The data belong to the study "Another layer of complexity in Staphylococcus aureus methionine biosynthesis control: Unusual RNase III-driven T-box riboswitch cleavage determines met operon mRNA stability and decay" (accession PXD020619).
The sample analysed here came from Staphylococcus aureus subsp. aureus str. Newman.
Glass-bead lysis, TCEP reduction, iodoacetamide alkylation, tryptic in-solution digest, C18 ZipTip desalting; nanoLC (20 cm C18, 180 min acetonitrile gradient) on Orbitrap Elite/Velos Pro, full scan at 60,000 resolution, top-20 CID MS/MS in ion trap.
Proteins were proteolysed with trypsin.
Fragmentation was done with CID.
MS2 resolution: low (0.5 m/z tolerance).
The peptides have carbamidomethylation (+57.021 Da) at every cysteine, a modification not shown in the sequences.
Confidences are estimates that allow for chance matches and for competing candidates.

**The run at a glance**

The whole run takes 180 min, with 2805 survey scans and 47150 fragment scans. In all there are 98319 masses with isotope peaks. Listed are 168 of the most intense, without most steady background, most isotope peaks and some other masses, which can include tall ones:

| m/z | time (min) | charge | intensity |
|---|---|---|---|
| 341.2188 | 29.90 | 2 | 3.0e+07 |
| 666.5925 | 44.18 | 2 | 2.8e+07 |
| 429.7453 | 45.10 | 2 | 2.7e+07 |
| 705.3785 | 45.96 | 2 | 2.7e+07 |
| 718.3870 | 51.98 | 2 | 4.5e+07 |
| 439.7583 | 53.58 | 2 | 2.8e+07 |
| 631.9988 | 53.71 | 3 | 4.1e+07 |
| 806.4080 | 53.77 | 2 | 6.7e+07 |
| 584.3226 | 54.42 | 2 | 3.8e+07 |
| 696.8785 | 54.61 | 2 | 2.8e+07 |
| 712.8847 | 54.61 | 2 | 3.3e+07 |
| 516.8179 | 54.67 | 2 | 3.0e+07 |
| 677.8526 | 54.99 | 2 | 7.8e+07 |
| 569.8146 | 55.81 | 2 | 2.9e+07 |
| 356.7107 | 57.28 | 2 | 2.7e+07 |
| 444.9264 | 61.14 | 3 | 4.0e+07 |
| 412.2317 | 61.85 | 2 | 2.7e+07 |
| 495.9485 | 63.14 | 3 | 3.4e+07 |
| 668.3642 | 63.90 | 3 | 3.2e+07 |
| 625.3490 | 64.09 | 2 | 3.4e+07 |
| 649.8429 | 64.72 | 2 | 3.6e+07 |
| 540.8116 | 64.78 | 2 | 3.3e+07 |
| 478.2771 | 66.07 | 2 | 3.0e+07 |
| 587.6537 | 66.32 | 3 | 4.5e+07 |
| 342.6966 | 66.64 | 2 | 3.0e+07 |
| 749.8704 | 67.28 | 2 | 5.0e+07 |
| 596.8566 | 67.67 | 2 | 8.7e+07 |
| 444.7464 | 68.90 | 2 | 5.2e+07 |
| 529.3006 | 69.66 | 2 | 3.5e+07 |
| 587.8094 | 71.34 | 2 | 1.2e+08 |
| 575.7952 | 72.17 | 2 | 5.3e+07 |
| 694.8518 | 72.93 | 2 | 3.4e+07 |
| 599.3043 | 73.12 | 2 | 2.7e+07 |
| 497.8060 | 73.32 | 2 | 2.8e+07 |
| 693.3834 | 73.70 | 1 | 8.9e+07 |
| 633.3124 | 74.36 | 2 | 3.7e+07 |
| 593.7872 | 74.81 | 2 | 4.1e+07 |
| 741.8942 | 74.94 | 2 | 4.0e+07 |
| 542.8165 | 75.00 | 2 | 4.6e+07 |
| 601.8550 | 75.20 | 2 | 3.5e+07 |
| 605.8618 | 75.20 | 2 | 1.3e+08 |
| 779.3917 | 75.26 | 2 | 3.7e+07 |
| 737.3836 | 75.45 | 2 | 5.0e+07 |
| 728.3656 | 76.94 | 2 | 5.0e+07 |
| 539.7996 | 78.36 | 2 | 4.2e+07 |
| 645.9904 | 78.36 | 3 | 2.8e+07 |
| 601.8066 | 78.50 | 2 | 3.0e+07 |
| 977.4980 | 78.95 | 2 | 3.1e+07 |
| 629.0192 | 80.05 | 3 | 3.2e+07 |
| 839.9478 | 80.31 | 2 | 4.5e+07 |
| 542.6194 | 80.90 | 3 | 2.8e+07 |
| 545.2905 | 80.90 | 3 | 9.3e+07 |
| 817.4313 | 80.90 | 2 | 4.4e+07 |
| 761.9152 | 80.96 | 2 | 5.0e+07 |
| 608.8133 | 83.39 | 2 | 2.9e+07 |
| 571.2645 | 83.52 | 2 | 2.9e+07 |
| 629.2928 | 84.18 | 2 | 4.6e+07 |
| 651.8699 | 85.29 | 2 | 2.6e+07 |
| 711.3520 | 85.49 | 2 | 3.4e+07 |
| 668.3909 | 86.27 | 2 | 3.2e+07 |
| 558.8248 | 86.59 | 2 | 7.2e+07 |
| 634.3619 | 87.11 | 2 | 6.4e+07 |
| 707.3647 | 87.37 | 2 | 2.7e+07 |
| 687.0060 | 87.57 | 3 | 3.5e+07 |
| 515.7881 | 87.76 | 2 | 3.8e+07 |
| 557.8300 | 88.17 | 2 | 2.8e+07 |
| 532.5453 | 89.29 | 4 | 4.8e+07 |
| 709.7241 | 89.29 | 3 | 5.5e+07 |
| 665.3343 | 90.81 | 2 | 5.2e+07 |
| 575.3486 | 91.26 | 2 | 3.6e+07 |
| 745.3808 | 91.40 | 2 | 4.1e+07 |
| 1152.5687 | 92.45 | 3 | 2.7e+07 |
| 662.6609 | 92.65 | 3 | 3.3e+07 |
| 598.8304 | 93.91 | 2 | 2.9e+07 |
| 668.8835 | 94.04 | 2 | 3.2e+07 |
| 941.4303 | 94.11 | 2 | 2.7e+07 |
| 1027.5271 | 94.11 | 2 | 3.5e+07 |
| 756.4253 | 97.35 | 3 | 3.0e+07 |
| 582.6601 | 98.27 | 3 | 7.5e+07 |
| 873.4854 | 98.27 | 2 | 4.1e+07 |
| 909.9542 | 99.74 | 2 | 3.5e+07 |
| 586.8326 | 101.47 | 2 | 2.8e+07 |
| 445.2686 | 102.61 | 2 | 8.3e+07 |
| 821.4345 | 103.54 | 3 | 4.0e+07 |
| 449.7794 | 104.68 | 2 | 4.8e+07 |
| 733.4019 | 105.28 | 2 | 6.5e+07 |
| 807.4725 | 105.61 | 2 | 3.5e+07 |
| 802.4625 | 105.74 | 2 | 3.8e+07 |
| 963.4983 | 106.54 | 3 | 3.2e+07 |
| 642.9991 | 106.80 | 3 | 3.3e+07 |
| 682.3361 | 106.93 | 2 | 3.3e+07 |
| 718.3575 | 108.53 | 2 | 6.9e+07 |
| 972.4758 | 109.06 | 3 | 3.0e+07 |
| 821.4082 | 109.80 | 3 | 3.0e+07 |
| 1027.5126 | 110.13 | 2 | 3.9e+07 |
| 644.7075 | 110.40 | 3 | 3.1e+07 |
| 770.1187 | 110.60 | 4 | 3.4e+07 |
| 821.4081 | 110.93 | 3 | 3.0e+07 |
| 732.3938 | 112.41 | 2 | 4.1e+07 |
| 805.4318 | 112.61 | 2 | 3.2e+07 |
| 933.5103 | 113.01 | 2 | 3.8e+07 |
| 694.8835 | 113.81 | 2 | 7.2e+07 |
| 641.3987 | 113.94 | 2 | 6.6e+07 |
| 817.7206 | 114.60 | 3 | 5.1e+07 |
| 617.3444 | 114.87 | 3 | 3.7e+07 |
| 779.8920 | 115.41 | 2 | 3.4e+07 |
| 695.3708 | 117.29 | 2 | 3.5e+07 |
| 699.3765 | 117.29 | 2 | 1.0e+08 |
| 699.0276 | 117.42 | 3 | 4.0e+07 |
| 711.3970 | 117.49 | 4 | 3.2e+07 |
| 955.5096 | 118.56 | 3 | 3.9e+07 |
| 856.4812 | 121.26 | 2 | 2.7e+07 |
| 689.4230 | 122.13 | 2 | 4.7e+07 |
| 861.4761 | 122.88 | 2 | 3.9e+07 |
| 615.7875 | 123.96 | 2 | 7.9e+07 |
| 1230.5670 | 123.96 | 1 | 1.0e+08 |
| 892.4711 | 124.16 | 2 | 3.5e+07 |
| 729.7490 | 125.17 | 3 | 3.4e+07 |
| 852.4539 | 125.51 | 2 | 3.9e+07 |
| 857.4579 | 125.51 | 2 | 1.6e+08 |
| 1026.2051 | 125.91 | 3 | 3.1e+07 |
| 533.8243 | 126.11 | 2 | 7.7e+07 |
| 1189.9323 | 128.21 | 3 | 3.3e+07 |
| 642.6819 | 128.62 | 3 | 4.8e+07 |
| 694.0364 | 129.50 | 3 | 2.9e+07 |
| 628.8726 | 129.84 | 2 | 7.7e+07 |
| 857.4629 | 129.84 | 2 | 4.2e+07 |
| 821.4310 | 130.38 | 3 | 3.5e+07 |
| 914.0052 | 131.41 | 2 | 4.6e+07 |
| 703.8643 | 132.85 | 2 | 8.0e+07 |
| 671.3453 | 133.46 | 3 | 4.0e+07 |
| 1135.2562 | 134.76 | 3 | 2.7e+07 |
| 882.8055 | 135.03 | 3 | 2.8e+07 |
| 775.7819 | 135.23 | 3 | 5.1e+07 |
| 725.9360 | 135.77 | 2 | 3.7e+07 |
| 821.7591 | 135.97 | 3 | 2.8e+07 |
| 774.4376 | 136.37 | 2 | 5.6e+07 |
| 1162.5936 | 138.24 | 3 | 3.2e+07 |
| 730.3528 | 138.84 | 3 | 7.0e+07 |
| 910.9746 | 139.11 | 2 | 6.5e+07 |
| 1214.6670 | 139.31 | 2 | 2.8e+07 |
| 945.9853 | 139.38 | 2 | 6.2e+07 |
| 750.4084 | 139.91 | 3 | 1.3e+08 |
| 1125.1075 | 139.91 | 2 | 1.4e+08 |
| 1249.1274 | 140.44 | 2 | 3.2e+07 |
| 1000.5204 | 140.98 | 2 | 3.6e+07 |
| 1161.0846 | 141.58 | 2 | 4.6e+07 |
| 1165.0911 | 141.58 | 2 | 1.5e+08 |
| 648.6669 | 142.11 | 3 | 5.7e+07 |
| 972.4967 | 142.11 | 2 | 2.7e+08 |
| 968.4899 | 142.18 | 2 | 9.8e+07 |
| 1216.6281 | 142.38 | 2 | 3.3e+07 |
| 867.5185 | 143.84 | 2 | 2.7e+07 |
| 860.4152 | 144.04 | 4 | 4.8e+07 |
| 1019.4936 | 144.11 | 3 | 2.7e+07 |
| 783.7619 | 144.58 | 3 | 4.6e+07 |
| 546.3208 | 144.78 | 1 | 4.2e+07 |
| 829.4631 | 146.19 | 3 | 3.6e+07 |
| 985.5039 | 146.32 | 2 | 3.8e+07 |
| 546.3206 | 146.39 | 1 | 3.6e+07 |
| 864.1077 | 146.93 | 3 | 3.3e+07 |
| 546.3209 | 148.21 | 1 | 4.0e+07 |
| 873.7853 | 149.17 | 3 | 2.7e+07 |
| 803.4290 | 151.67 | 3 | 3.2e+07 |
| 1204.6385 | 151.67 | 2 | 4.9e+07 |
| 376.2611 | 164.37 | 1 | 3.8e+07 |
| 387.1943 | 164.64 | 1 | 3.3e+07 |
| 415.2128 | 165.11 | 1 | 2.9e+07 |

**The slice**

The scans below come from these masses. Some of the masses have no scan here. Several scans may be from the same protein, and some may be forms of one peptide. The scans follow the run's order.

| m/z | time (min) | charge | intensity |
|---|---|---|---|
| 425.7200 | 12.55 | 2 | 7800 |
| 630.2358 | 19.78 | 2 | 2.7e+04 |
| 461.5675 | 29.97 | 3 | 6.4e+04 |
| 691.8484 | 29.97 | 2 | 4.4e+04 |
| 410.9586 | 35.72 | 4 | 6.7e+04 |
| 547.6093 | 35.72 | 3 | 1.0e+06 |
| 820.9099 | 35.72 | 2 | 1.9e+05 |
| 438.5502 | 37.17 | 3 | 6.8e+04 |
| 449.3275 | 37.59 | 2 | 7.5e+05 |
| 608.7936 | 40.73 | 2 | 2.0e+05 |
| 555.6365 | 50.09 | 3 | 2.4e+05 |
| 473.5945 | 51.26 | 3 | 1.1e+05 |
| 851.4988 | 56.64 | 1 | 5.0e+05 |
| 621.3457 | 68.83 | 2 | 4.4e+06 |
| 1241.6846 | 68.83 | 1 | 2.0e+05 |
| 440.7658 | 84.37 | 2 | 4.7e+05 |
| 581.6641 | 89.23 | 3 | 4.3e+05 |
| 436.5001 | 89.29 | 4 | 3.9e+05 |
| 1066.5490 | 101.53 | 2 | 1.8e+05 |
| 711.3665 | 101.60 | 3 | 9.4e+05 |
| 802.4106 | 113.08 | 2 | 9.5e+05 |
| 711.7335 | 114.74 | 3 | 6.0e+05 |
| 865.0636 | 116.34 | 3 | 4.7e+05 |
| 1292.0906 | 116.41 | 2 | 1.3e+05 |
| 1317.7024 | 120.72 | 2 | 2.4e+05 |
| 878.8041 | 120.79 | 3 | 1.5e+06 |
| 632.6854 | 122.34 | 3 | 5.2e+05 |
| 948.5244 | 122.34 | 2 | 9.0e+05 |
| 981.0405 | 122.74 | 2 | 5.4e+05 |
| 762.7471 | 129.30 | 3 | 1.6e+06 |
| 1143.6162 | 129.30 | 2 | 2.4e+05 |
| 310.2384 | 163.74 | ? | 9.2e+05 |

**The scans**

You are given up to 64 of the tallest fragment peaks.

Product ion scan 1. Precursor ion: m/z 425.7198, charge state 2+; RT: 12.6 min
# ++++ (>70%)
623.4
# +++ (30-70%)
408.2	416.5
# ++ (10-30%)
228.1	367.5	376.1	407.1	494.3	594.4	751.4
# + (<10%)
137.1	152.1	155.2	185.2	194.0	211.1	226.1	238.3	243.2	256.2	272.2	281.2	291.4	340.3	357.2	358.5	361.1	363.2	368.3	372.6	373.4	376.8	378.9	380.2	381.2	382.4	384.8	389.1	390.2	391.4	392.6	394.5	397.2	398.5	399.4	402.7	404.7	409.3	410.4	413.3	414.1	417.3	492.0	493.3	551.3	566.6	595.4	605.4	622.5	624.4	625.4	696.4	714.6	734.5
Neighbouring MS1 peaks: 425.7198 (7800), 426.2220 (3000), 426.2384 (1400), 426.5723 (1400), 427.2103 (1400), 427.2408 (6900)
Best candidate: VQEMHAK[+8.0142] [firm]
Source protein: Flotillin-like protein FloA (floA, A6QHB6)
Annotation:
* 137.1 = y1-18
* 155.2 = y1
* 211.1 = b2-17
* 226.1 = y2
* 228.1 = b2
* 357.2 = b3
* 363.2 = y3
* 367.5 = y6-18^2+
* 376.1 = y6^2+
* 416.5 = precursor-18^2+
* 494.3 = y4
* 605.4 = y5-18
* 623.4 = y5
* 624.4 = y5 iso1
* 625.4 = b5
* 696.4 = b6
* 751.4 = y6

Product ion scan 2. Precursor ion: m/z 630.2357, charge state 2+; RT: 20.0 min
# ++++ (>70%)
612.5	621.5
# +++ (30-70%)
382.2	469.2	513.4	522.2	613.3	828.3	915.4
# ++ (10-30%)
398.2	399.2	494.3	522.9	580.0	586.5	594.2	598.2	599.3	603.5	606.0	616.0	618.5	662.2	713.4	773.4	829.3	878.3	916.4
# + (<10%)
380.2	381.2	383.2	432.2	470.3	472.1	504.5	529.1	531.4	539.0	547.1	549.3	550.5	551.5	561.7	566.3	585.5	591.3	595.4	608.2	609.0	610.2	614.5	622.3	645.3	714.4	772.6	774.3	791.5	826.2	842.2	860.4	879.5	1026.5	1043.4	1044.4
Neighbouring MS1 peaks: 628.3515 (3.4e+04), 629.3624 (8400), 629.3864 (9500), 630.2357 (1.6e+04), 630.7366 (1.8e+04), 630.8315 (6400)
Best candidate: TDQSDDESPEH [firm]
Source protein: Flotillin-like protein FloA (floA, A6QHB6)
Annotation:
* 382.2 = y3
* 383.2 = y3 iso1
* 432.2 = b4
* 469.2 = y4
* 470.3 = y4 iso1
* 522.2 = y9^2+
* 547.1 = b5
* 598.2 = y5
* 621.5 = precursor-18^2+
* 645.3 = b6-17
* 662.2 = b6
* 773.4 = b7-18
* 828.3 = y7
* 829.3 = y7 iso1
* 878.3 = b8
* 879.5 = b8 iso1
* 915.4 = y8
* 916.4 = y8 iso1
* 1043.4 = y9
* 1044.4 = y9 iso1

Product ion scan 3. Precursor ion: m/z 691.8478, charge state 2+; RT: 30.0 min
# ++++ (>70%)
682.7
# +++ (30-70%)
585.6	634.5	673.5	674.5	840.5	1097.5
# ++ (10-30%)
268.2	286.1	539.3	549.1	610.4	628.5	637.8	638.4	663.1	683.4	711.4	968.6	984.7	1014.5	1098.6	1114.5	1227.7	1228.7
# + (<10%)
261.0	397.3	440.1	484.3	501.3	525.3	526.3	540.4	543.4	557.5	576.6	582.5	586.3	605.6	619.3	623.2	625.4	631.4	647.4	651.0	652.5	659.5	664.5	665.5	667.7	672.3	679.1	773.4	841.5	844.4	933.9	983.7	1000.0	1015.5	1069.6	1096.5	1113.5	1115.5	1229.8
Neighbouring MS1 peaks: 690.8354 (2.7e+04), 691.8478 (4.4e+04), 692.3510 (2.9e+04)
Best candidate: R[+10.0083]AMAVATEQEMK[+8.0142] [firm]
Source protein: Flotillin-like protein FloA (floA, A6QHB6)
Annotation:
* 268.2 = y2-18
* 286.1 = y2
* 397.3 = y3-18
* 440.1 = b4
* 525.3 = y4-18
* 539.3 = b5
* 540.4 = b5 iso1
* 543.4 = y4
* 610.4 = b6
* 672.3 = y5
* 682.7 = precursor-18^2+
* 711.4 = b7
* 773.4 = y6
* 840.5 = b8
* 841.5 = b8 iso1
* 844.4 = y7
* 968.6 = b9
* 1014.5 = y9
* 1015.5 = y9 iso1
* 1069.6 = a10
* 1097.5 = b10
* 1098.6 = b10 iso1
* 1228.7 = b11
* 1229.8 = b11 iso1

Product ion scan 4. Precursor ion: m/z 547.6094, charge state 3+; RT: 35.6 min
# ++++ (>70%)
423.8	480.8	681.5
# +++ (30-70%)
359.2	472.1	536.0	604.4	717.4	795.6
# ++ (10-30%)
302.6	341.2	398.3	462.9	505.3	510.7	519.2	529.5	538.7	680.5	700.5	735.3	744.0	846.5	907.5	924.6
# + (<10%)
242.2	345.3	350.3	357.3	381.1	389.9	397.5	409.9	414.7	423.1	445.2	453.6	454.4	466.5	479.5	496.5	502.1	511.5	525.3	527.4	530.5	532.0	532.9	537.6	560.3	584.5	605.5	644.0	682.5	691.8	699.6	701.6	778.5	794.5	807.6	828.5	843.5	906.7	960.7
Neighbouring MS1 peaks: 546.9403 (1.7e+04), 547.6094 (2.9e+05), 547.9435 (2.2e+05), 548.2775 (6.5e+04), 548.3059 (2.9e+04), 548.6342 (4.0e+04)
Best candidate: HHTEVLENPDNISK[+8.0142] [firm]
Source protein: Flotillin-like protein FloA (floA, A6QHB6)
Annotation:
* 242.2 = y2
* 302.6 = b5^2+
* 341.2 = y6^2+
* 359.2 = b6^2+
* 398.3 = y7^2+
* 414.7 = b7-18^2+
* 423.8 = b7^2+
* 462.9 = y8^2+
* 480.8 = b8^2+
* 505.3 = b4
* 519.2 = y9^2+
* 529.5 = b9^2+
* 584.5 = y5
* 604.4 = b5
* 605.5 = b5 iso1
* 644.0 = b11^2+
* 681.5 = y6
* 682.5 = y6 iso1
* 700.5 = b12^2+
* 717.4 = b6
* 778.5 = y7-17
* 795.6 = y7
* 828.5 = b7-18
* 846.5 = b7
* 907.5 = y8-17
* 924.6 = y8
* 960.7 = b8

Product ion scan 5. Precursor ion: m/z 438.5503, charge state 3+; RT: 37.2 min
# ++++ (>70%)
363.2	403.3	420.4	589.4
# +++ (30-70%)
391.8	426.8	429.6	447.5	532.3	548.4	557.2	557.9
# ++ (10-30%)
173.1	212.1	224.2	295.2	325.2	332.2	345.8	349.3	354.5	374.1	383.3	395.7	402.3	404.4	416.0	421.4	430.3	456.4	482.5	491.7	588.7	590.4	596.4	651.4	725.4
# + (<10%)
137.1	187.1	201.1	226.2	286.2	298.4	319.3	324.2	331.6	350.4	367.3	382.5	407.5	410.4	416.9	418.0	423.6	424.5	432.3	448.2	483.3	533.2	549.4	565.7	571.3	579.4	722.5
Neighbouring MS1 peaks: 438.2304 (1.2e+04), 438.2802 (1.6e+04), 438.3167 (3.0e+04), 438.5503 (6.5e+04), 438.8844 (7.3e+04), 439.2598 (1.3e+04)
Best candidate: SIR[+10.0083]DNEGEAFR[+10.0083] [firm]
Source protein: Chromosomal replication initiator protein DnaA (dnaA, A6QD41)
Annotation:
* 201.1 = b2
* 295.2 = y5^2+
* 332.2 = y2
* 349.3 = b3-18
* 363.2 = b6^2+
* 367.3 = b3
* 391.8 = b7^2+
* 403.3 = y3
* 404.4 = y3 iso1
* 456.4 = b8^2+
* 532.3 = y4
* 533.2 = y4 iso1
* 557.2 = y9^2+
* 579.4 = b5-17
* 589.4 = y5
* 590.4 = y5 iso1
* 596.4 = b5
* 725.4 = b6

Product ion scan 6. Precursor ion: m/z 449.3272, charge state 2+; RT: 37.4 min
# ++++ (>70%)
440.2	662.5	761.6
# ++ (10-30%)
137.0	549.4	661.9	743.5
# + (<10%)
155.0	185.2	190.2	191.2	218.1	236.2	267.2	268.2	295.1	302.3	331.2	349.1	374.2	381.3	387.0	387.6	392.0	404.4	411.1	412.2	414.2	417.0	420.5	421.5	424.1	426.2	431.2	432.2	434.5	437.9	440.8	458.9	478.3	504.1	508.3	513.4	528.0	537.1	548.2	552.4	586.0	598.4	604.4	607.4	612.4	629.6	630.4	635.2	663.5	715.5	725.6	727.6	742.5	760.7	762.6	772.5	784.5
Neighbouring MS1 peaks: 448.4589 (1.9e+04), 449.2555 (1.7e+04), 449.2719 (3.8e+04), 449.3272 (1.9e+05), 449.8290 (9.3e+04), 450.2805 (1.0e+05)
Best candidate: K[+8.0142]VIAPLIK[+8.0142] [firm]
Source protein: Flotillin-like protein FloA (floA, A6QHB6)
Annotation:
* 137.0 = y1-18
* 155.0 = y1
* 218.1 = b2-18
* 236.2 = b2
* 268.2 = y2
* 331.2 = b3-18
* 440.2 = precursor-18^2+
* 478.3 = y4
* 549.4 = y5
* 630.4 = b6
* 662.5 = y6
* 663.5 = y6 iso1
* 743.5 = b7
* 761.6 = y7
* 762.6 = y7 iso1

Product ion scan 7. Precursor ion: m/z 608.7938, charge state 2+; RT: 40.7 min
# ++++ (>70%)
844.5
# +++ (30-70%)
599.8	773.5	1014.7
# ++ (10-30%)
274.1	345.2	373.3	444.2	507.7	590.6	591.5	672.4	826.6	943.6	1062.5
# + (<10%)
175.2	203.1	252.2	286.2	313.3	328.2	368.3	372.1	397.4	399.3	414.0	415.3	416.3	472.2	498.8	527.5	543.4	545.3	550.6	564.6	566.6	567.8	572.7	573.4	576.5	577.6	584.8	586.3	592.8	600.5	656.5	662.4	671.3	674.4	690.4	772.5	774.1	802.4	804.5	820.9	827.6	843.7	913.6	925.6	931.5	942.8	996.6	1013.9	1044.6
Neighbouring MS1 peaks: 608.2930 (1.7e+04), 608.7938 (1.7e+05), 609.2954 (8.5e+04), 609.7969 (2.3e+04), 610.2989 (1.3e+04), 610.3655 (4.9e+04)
Compared with scan 3, the neutral mass is about 166.11 Da lighter. The peaks in common include scan 3's y2, y4, y5, y6, y7 and y9. Shifted by that mass: that scan's b4 to 274.1 (b3 here), b5 to 373.3 (b4 here), b6 to 444.2 (b5 here), b7 to 545.3 (b6 here), b8 to 674.4 (b7 here).
Best candidate: AMAVATEQEMK[+8.0142] [firm]
Source protein: Flotillin-like protein FloA (floA, A6QHB6)
Annotation:
* 175.2 = a2
* 203.1 = b2
* 274.1 = b3
* 286.2 = y2
* 345.2 = a4
* 373.3 = b4
* 397.4 = y3-18
* 415.3 = y3
* 444.2 = b5
* 507.7 = y9^2+
* 543.4 = y4
* 545.3 = b6
* 573.4 = y10^2+
* 599.8 = precursor-18^2+
* 656.5 = b7-18
* 672.4 = y5
* 674.4 = b7
* 773.5 = y6
* 802.4 = b8
* 826.6 = y7-18
* 827.6 = y7-18 iso1
* 844.5 = y7
* 925.6 = y8-18
* 931.5 = b9
* 943.6 = y8
* 996.6 = y9-18
* 1014.7 = y9
* 1044.6 = b10-18
* 1062.5 = b10

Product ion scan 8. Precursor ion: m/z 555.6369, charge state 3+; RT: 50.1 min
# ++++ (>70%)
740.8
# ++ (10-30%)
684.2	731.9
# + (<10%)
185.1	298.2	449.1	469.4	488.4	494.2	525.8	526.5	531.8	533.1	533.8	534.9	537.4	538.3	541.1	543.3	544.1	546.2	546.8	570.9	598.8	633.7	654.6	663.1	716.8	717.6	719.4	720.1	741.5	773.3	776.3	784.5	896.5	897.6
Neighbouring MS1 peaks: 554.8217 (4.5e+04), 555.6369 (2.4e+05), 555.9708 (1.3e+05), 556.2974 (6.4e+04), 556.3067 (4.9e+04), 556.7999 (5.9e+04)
Best candidate: AILTNNGDK[+8.0142]NFVTNK[+8.0142] [fair]
Source protein: Manganese transport regulator (feoA, A0A0H3K6K5), if the peptide is right
Annotation:
* 185.1 = b2
* 633.7 = y11^2+
* 684.2 = b7 or y12^2+
* 731.9 = y13-18^2+
* 740.8 = y13^2+

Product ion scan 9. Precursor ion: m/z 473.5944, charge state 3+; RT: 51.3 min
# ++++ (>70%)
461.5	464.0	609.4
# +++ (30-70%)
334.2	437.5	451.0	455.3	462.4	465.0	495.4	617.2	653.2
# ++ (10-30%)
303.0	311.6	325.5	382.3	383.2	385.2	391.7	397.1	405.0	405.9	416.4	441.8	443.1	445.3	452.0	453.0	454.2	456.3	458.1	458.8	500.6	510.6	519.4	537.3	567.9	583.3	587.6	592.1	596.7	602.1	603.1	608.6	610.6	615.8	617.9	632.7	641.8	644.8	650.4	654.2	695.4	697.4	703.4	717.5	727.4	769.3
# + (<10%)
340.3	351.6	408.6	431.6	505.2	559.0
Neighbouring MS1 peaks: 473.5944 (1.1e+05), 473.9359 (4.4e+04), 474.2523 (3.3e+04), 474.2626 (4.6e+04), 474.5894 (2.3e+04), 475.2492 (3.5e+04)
Best candidate: LTHANLCNINLK[+8.0142] [firm]
Source protein: Sau1hsdS2 (B0FFT7)
Annotation:
* 334.2 = b3-18
* 382.3 = y3
* 385.2 = y6^2+
* 405.9 = b7^2+
* 441.8 = y7^2+
* 495.4 = y4
* 519.4 = b9^2+ or b5-18
* 537.3 = b5
* 609.4 = y5
* 610.6 = y5 iso1
* 650.4 = b6
* 653.2 = y11^2+

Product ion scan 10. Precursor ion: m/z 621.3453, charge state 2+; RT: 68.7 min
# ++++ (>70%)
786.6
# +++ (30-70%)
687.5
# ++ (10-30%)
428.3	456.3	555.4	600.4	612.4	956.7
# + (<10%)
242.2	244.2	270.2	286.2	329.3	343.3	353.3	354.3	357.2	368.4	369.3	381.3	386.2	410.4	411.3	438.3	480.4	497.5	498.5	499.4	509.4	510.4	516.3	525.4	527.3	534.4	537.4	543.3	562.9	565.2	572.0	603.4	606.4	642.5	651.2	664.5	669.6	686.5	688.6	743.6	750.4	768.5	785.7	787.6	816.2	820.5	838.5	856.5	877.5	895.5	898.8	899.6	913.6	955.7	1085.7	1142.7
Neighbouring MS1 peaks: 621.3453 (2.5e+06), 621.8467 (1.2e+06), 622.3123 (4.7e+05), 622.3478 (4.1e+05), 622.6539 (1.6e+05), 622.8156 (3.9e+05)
Best candidate: VGEGIVSTIGSSK[+8.0142] [firm]
Source protein: Flotillin-like protein FloA (floA, A6QHB6)
Annotation:
* 286.2 = b3
* 329.3 = y3
* 343.3 = b4
* 386.2 = y4
* 428.3 = a5
* 438.3 = b5-18
* 456.3 = b5
* 499.4 = y5
* 527.3 = a6
* 537.4 = b6-18
* 543.3 = y11^2+
* 555.4 = b6
* 572.0 = y12^2+
* 600.4 = y6
* 612.4 = precursor-18^2+
* 687.5 = y7
* 688.6 = y7 iso1
* 768.5 = y8-18
* 786.6 = y8
* 787.6 = y8 iso1
* 838.5 = b9-18
* 856.5 = b9
* 899.6 = y9
* 913.6 = b10
* 956.7 = y10
* 1085.7 = y11
* 1142.7 = y12

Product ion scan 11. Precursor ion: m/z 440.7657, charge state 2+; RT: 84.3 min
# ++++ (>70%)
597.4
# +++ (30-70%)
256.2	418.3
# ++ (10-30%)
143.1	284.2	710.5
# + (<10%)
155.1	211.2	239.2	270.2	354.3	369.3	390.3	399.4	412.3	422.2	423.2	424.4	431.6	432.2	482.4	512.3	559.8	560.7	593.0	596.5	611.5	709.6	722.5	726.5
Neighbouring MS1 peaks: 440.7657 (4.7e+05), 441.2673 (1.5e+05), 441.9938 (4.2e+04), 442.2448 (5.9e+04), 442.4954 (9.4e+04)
Best candidate: AVIDLVDK[+8.0142] [firm]
Source protein: a variant or close relative of 4-hydroxy-tetrahydrodipicolinate synthase (dapA, A6QGU6)
Annotation:
* 143.1 = a2
* 256.2 = a3
* 270.2 = y2
* 284.2 = b3
* 369.3 = y3
* 399.4 = b4
* 482.4 = y4
* 512.3 = b5
* 597.4 = y5
* 710.5 = y6
* 726.5 = b7

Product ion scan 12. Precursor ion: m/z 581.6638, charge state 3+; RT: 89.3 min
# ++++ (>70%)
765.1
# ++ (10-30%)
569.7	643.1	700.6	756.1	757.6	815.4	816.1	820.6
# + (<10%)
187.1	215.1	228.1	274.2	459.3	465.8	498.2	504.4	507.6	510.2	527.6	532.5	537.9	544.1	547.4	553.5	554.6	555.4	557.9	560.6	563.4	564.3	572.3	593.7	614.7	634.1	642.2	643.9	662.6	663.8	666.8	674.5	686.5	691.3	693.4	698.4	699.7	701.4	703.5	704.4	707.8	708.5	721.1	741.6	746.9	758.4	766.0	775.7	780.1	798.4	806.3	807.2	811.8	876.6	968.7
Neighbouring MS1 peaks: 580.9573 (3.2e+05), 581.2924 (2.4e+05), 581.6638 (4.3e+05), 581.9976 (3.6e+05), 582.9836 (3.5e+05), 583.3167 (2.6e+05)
Best candidate: LTEDGLTHTLDIIK[+8.0142]R[+10.0083] [firm]
Source protein: Manganese transport regulator (feoA, A0A0H3K6K5)
Annotation:
* 187.1 = a2
* 215.1 = b2
* 544.1 = y14^3+
* 547.4 = y4
* 557.9 = y9^2+
* 614.7 = y10^2+
* 643.1 = y11^2+
* 662.6 = y5
* 700.6 = y12^2+
* 756.1 = y13-18^2+
* 757.6 = y6-18
* 765.1 = y13^2+
* 815.4 = y14^2+

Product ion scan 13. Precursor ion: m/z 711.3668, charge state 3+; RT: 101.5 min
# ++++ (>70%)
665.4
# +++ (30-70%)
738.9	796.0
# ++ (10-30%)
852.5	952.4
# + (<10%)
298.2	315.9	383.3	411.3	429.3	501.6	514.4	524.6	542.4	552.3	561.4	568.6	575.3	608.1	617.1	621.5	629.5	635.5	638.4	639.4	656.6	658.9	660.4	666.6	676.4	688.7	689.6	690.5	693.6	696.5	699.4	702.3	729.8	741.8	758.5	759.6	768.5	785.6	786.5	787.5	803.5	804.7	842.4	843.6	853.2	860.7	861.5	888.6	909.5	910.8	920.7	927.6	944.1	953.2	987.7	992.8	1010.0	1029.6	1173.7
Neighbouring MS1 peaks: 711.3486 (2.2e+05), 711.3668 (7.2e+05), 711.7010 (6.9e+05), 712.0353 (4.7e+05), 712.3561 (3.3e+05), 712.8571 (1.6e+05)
Best candidate: LDSLLNFPETCPHGGVIPR[+10.0083] [firm]
Source protein: Manganese transport regulator (feoA, A0A0H3K6K5)
Annotation:
* 298.2 = b3-18
* 411.3 = b4-18
* 429.3 = b4
* 542.4 = b5
* 552.3 = y10^2+
* 617.1 = y11^2+
* 639.4 = b6-17
* 665.4 = y12^2+
* 738.9 = y13^2+
* 786.5 = b7-17
* 787.5 = b7-17 iso1
* 796.0 = y14^2+
* 803.5 = b7
* 804.7 = b7 iso1
* 842.4 = y8
* 852.5 = y15^2+
* 952.4 = y17^2+
* 1010.0 = y18^2+
* 1029.6 = b9

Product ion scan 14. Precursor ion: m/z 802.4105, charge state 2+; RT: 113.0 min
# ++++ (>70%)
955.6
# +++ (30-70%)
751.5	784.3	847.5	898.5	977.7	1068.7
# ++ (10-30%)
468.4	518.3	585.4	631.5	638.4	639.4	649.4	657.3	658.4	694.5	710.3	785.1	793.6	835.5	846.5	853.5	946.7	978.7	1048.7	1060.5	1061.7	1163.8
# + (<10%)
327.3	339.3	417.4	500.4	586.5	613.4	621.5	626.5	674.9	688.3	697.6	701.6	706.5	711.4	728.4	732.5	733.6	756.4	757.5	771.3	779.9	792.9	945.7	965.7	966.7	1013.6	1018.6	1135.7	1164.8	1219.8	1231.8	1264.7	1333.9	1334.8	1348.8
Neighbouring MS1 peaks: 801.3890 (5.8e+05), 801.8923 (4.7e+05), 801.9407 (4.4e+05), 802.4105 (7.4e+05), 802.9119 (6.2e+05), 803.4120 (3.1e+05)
Best candidate: ALTSYLGFGNYELR [firm]
Source protein: 4-hydroxy-tetrahydrodipicolinate synthase (dapA, A6QGU6)
Annotation:
* 417.4 = y3
* 518.3 = b5-18
* 621.5 = a6
* 631.5 = b6-18
* 649.4 = b6
* 694.5 = y5
* 701.6 = y12-18^2+
* 706.5 = b7
* 751.5 = y6
* 793.6 = precursor-18^2+
* 835.5 = b8-18
* 853.5 = b8
* 898.5 = y7
* 955.6 = y8
* 1068.7 = y9
* 1231.8 = y10

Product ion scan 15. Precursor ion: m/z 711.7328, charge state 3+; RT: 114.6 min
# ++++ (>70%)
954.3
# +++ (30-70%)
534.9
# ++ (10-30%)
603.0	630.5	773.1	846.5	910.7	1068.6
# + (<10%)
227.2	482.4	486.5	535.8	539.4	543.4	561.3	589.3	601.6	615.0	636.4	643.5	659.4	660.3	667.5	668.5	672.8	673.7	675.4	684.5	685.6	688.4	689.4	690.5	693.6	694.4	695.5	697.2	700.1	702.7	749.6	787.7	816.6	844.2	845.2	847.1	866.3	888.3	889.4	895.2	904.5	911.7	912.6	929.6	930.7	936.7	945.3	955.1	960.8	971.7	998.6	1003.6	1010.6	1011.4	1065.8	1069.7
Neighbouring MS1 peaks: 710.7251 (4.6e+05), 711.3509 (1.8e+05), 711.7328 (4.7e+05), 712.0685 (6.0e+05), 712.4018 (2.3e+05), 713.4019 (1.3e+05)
Best candidate: ILSQFLNIK[+8.0142]PPSVSEMVGR[+10.0083] [firm]
Source protein: Manganese transport regulator (feoA, A0A0H3K6K5)
Annotation:
* 227.2 = b2
* 534.9 = y10^2+
* 603.0 = y11^2+
* 630.5 = b11^2+
* 659.4 = y12^2+
* 684.5 = b6-18
* 688.4 = y6
* 689.4 = y6 iso1
* 773.1 = y14^2+
* 816.6 = b7
* 846.5 = y15^2+
* 910.7 = y16^2+
* 929.6 = b8
* 930.7 = b8 iso1
* 954.3 = y17^2+
* 971.7 = y9
* 1010.6 = y18^2+
* 1065.8 = b9
* 1068.6 = y10
* 1069.7 = y10 iso1

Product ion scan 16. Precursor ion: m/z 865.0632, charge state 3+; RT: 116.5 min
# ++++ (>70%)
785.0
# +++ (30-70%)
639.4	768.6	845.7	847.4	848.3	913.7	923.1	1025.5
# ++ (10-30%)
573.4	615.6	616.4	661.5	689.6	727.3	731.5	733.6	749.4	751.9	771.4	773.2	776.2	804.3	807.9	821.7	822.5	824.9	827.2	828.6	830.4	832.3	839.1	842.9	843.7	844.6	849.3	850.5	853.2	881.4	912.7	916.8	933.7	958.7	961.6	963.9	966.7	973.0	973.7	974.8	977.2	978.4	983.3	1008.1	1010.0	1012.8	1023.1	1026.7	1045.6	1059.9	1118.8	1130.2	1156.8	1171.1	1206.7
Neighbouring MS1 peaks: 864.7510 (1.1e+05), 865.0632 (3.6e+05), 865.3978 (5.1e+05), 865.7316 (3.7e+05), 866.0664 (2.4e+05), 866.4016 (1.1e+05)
Best candidate: IDTNSFALYSGNDDNVVEYYQR[+10.0083] [tentative]
Source protein: 4-hydroxy-tetrahydrodipicolinate synthase (dapA, A6QGU6), if the peptide is right
Annotation:
* 639.4 = y4
* 731.5 = b7-18
* 749.4 = b7
* 768.6 = y5
* 785.0 = y13^2+
* 913.7 = b17^2+
* 923.1 = y15^2+
* 958.7 = y16^2+
* 966.7 = y7
* 1025.5 = b9
* 1026.7 = b9 iso1
* 1059.9 = b19^2+

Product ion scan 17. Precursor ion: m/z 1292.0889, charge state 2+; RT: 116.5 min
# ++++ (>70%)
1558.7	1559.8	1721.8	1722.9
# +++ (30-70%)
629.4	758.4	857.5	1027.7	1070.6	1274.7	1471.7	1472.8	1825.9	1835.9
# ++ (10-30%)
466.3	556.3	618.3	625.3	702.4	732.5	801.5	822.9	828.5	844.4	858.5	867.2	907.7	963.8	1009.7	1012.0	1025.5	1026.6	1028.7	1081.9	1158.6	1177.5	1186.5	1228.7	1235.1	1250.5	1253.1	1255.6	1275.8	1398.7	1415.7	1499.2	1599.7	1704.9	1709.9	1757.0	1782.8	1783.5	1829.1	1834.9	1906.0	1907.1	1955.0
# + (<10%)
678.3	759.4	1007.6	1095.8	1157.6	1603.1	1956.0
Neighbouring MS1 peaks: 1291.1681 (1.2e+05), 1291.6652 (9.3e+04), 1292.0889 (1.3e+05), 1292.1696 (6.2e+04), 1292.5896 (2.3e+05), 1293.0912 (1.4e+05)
Best candidate: IDTNSFALYSGNDDNVVEYYQR [firm]
Source protein: 4-hydroxy-tetrahydrodipicolinate synthase (dapA, A6QGU6)
Annotation:
* 466.3 = y3
* 629.4 = y4
* 678.3 = b6
* 732.5 = b7-17
* 758.4 = y5
* 759.4 = y5 iso1
* 857.5 = y6
* 858.5 = y6 iso1
* 1007.6 = b9-18
* 1025.5 = b9
* 1070.6 = y8
* 1255.6 = a12
* 1398.7 = b13
* 1471.7 = y12
* 1472.8 = y12 iso1
* 1558.7 = y13
* 1559.8 = y13 iso1
* 1599.7 = a15
* 1721.8 = y14
* 1722.9 = y14 iso1
* 1825.9 = b17
* 1834.9 = y15
* 1906.0 = y16
* 1907.1 = y16 iso1
* 1955.0 = b18
* 1956.0 = b18 iso1

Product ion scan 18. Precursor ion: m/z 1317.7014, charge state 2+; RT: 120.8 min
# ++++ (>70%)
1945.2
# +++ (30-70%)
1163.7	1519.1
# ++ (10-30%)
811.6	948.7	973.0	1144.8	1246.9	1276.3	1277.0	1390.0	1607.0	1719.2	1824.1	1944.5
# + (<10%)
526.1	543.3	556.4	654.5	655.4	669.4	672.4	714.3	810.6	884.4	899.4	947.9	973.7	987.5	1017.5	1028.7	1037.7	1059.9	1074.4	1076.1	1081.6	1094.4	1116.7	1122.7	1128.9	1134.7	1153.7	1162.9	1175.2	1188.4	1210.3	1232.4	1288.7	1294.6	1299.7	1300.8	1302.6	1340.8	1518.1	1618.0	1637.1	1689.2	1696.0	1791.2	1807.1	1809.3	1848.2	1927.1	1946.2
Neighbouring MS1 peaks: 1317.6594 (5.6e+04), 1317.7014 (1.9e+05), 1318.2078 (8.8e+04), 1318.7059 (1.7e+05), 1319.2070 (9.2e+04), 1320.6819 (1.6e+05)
Best candidate: TNMTIEPETVEILSQHPYIVALK[+8.0142] [firm]
Source protein: 4-hydroxy-tetrahydrodipicolinate synthase (dapA, A6QGU6)
Annotation:
* 543.3 = b5-18
* 672.4 = b6-18
* 811.6 = y7
* 899.4 = b8-17
* 948.7 = y8
* 973.0 = y17^2+
* 1017.5 = b9
* 1028.7 = y18-18^2+
* 1037.7 = y18^2+
* 1094.4 = y19^2+
* 1116.7 = b10
* 1144.8 = y20^2+
* 1163.7 = y10
* 1210.3 = y21^2+
* 1277.0 = y11
* 1340.8 = b12-18
* 1390.0 = y12
* 1519.1 = y13
* 1618.0 = y14
* 1719.2 = y15
* 1807.1 = b16-17
* 1824.1 = b16
* 1848.2 = y16
* 1927.1 = y17-18
* 1945.2 = y17
* 1946.2 = y17 iso1

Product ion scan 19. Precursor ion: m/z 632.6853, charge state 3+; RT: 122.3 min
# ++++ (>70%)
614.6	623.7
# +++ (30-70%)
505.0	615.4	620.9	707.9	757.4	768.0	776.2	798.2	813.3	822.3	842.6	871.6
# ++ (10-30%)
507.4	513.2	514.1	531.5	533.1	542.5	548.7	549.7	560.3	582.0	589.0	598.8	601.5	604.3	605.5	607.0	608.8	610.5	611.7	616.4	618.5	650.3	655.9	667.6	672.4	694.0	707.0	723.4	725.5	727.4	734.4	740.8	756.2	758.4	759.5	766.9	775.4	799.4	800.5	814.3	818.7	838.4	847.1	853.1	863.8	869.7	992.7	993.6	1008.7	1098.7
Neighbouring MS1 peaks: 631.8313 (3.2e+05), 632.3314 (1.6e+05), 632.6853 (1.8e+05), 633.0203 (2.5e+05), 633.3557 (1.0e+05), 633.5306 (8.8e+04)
Best candidate: VIETPFIAGVAMNGIEVK[+8.0142] [good]
Source protein: Flotillin-like protein FloA (floA, A6QHB6)
Annotation:
* 513.2 = y10^2+
* 605.5 = y12^2+
* 672.4 = b13^2+
* 727.4 = y14^2+
* 757.4 = b15^2+
* 798.2 = y7
* 799.4 = y7 iso1
* 822.3 = b16^2+
* 842.6 = y16^2+
* 869.7 = y8
* 871.6 = b17^2+ or b8
* 1098.7 = b11

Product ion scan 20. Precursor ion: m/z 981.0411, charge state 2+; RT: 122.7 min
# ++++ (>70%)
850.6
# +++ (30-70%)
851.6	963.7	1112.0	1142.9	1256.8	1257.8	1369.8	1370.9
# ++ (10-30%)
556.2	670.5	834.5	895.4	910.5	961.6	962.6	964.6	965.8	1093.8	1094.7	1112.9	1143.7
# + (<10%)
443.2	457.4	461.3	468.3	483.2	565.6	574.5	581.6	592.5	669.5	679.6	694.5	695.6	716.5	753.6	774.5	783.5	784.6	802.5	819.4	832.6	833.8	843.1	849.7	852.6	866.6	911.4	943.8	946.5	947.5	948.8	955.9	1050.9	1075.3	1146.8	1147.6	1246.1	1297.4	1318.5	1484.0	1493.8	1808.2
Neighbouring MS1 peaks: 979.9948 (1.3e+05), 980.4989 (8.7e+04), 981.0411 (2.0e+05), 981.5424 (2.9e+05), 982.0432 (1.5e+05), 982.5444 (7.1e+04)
Best candidate: YITTILNYEPGDIVTIK[+8.0142] [firm]
Source protein: Manganese transport regulator (feoA, A0A0H3K6K5)
Annotation:
* 461.3 = b4-18
* 468.3 = y4
* 574.5 = b5-18
* 581.6 = y5
* 592.5 = b5
* 679.6 = y6-17
* 753.6 = y7
* 783.5 = y14-18^2+
* 802.5 = b7-17
* 832.6 = y8-18
* 843.1 = y15^2+
* 850.6 = y8
* 851.6 = y8 iso1
* 961.6 = y9-18
* 962.6 = y9-17
* 1093.8 = b9-18
* 1094.7 = b9-17
* 1142.9 = y10
* 1143.7 = y10 iso1
* 1256.8 = y11
* 1257.8 = y11 iso1
* 1369.8 = y12
* 1370.9 = y12 iso1
* 1493.8 = b13

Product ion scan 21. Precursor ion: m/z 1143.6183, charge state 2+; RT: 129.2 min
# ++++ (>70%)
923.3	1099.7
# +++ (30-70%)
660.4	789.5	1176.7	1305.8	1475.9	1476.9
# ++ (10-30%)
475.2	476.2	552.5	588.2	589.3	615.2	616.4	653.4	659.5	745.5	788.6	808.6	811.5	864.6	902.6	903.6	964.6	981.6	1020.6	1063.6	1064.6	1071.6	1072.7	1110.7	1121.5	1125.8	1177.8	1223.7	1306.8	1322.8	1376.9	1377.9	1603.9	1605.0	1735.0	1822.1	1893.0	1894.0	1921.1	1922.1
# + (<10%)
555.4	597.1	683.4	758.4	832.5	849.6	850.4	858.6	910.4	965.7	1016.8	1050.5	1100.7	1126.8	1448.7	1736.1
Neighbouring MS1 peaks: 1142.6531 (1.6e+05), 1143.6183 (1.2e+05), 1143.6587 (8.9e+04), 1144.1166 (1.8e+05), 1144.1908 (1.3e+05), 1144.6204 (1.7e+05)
Best candidate: AAAIDLAGR[+10.0083]DVLEAVQMSVNPK[+8.0142] [firm]
Source protein: Flotillin-like protein FloA (floA, A6QHB6)
Annotation:
* 552.5 = y5
* 555.4 = b6
* 683.4 = y6 or b8
* 811.5 = y7
* 832.5 = b9-17
* 849.6 = b9
* 910.4 = y8
* 923.3 = y17^2+
* 964.6 = b10
* 965.7 = b10 iso1
* 981.6 = y9
* 1063.6 = b11
* 1064.6 = b11 iso1
* 1110.7 = y10
* 1176.7 = b12
* 1177.8 = b12 iso1
* 1223.7 = y11
* 1305.8 = b13
* 1306.8 = b13 iso1
* 1322.8 = y12
* 1376.9 = b14
* 1377.9 = b14 iso1
* 1475.9 = b15
* 1476.9 = b15 iso1
* 1603.9 = y14 or b16
* 1735.0 = b17
* 1736.1 = b17 iso1
* 1822.1 = b18
* 1921.1 = b19
* 1922.1 = b19 iso1

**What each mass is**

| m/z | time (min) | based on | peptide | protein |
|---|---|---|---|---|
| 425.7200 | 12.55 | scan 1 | VQEMHAK[+8.0142] | floA |
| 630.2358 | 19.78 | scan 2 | TDQSDDESPEH | floA |
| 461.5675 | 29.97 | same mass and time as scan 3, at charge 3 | R[+10.0083]AMAVATEQEMK[+8.0142] | floA |
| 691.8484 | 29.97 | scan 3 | R[+10.0083]AMAVATEQEMK[+8.0142] | floA |
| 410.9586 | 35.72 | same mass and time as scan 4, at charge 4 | HHTEVLENPDNISK[+8.0142] | floA |
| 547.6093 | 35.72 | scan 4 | HHTEVLENPDNISK[+8.0142] | floA |
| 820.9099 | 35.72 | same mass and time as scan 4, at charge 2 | HHTEVLENPDNISK[+8.0142] | floA |
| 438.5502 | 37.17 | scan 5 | SIR[+10.0083]DNEGEAFR[+10.0083] | dnaA |
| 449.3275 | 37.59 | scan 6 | K[+8.0142]VIAPLIK[+8.0142] | floA |
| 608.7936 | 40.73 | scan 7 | AMAVATEQEMK[+8.0142] | floA |
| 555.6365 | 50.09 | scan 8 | AILTNNGDK[+8.0142]NFVTNK[+8.0142] (uncertain) | feoA, if the peptide is right |
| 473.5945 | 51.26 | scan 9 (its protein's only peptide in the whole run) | LTHANLCNINLK[+8.0142] | Sau1hsdS2 (B0FFT7) (rests on one peptide) |
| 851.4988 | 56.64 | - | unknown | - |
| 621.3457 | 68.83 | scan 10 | VGEGIVSTIGSSK[+8.0142] | floA |
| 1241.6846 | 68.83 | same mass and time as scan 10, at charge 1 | VGEGIVSTIGSSK[+8.0142] | floA |
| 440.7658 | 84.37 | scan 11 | AVIDLVDK[+8.0142] | a variant or close relative of dapA |
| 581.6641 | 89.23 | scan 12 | LTEDGLTHTLDIIK[+8.0142]R[+10.0083] | feoA |
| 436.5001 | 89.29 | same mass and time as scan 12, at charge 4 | LTEDGLTHTLDIIK[+8.0142]R[+10.0083] | feoA |
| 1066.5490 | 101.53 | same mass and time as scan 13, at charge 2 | LDSLLNFPETCPHGGVIPR[+10.0083] | feoA |
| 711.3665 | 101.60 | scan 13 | LDSLLNFPETCPHGGVIPR[+10.0083] | feoA |
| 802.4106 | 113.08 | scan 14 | ALTSYLGFGNYELR | dapA |
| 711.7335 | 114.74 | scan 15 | ILSQFLNIK[+8.0142]PPSVSEMVGR[+10.0083] | feoA |
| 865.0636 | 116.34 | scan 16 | IDTNSFALYSGNDDNVVEYYQR[+10.0083] (uncertain) | dapA, if the peptide is right |
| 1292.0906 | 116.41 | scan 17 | IDTNSFALYSGNDDNVVEYYQR | dapA |
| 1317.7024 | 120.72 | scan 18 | TNMTIEPETVEILSQHPYIVALK[+8.0142] | dapA |
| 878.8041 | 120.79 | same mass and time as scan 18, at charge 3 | TNMTIEPETVEILSQHPYIVALK[+8.0142] | dapA |
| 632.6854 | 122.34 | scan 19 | VIETPFIAGVAMNGIEVK[+8.0142] | floA |
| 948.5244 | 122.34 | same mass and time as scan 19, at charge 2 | VIETPFIAGVAMNGIEVK[+8.0142] | floA |
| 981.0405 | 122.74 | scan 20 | YITTILNYEPGDIVTIK[+8.0142] | feoA |
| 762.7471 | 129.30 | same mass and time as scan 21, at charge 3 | AAAIDLAGR[+10.0083]DVLEAVQMSVNPK[+8.0142] | floA |
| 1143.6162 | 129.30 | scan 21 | AAAIDLAGR[+10.0083]DVLEAVQMSVNPK[+8.0142] | floA |
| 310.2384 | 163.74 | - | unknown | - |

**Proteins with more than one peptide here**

- Scans 1, 2, 3, 4, 6, 7, 10, 19 and 21: 9 peptides of Flotillin-like protein FloA (floA, A6QHB6). These scans cover residues 56-63, 108-147, 174-200, 253-264, 267-273 and 319-329 of its 329 residues.
- Scans 11, 14, 17 and 18: 4 peptides of 4-hydroxy-tetrahydrodipicolinate synthase (dapA, A6QGU6) or of its close relatives. Scan 16 may belong here too.
- Scans 12, 13, 15 and 20: 4 peptides of Manganese transport regulator (feoA, A0A0H3K6K5). These scans cover residues 27-45, 62-76, 114-132 and 140-156 of its 214 residues. Scan 8 may belong here too.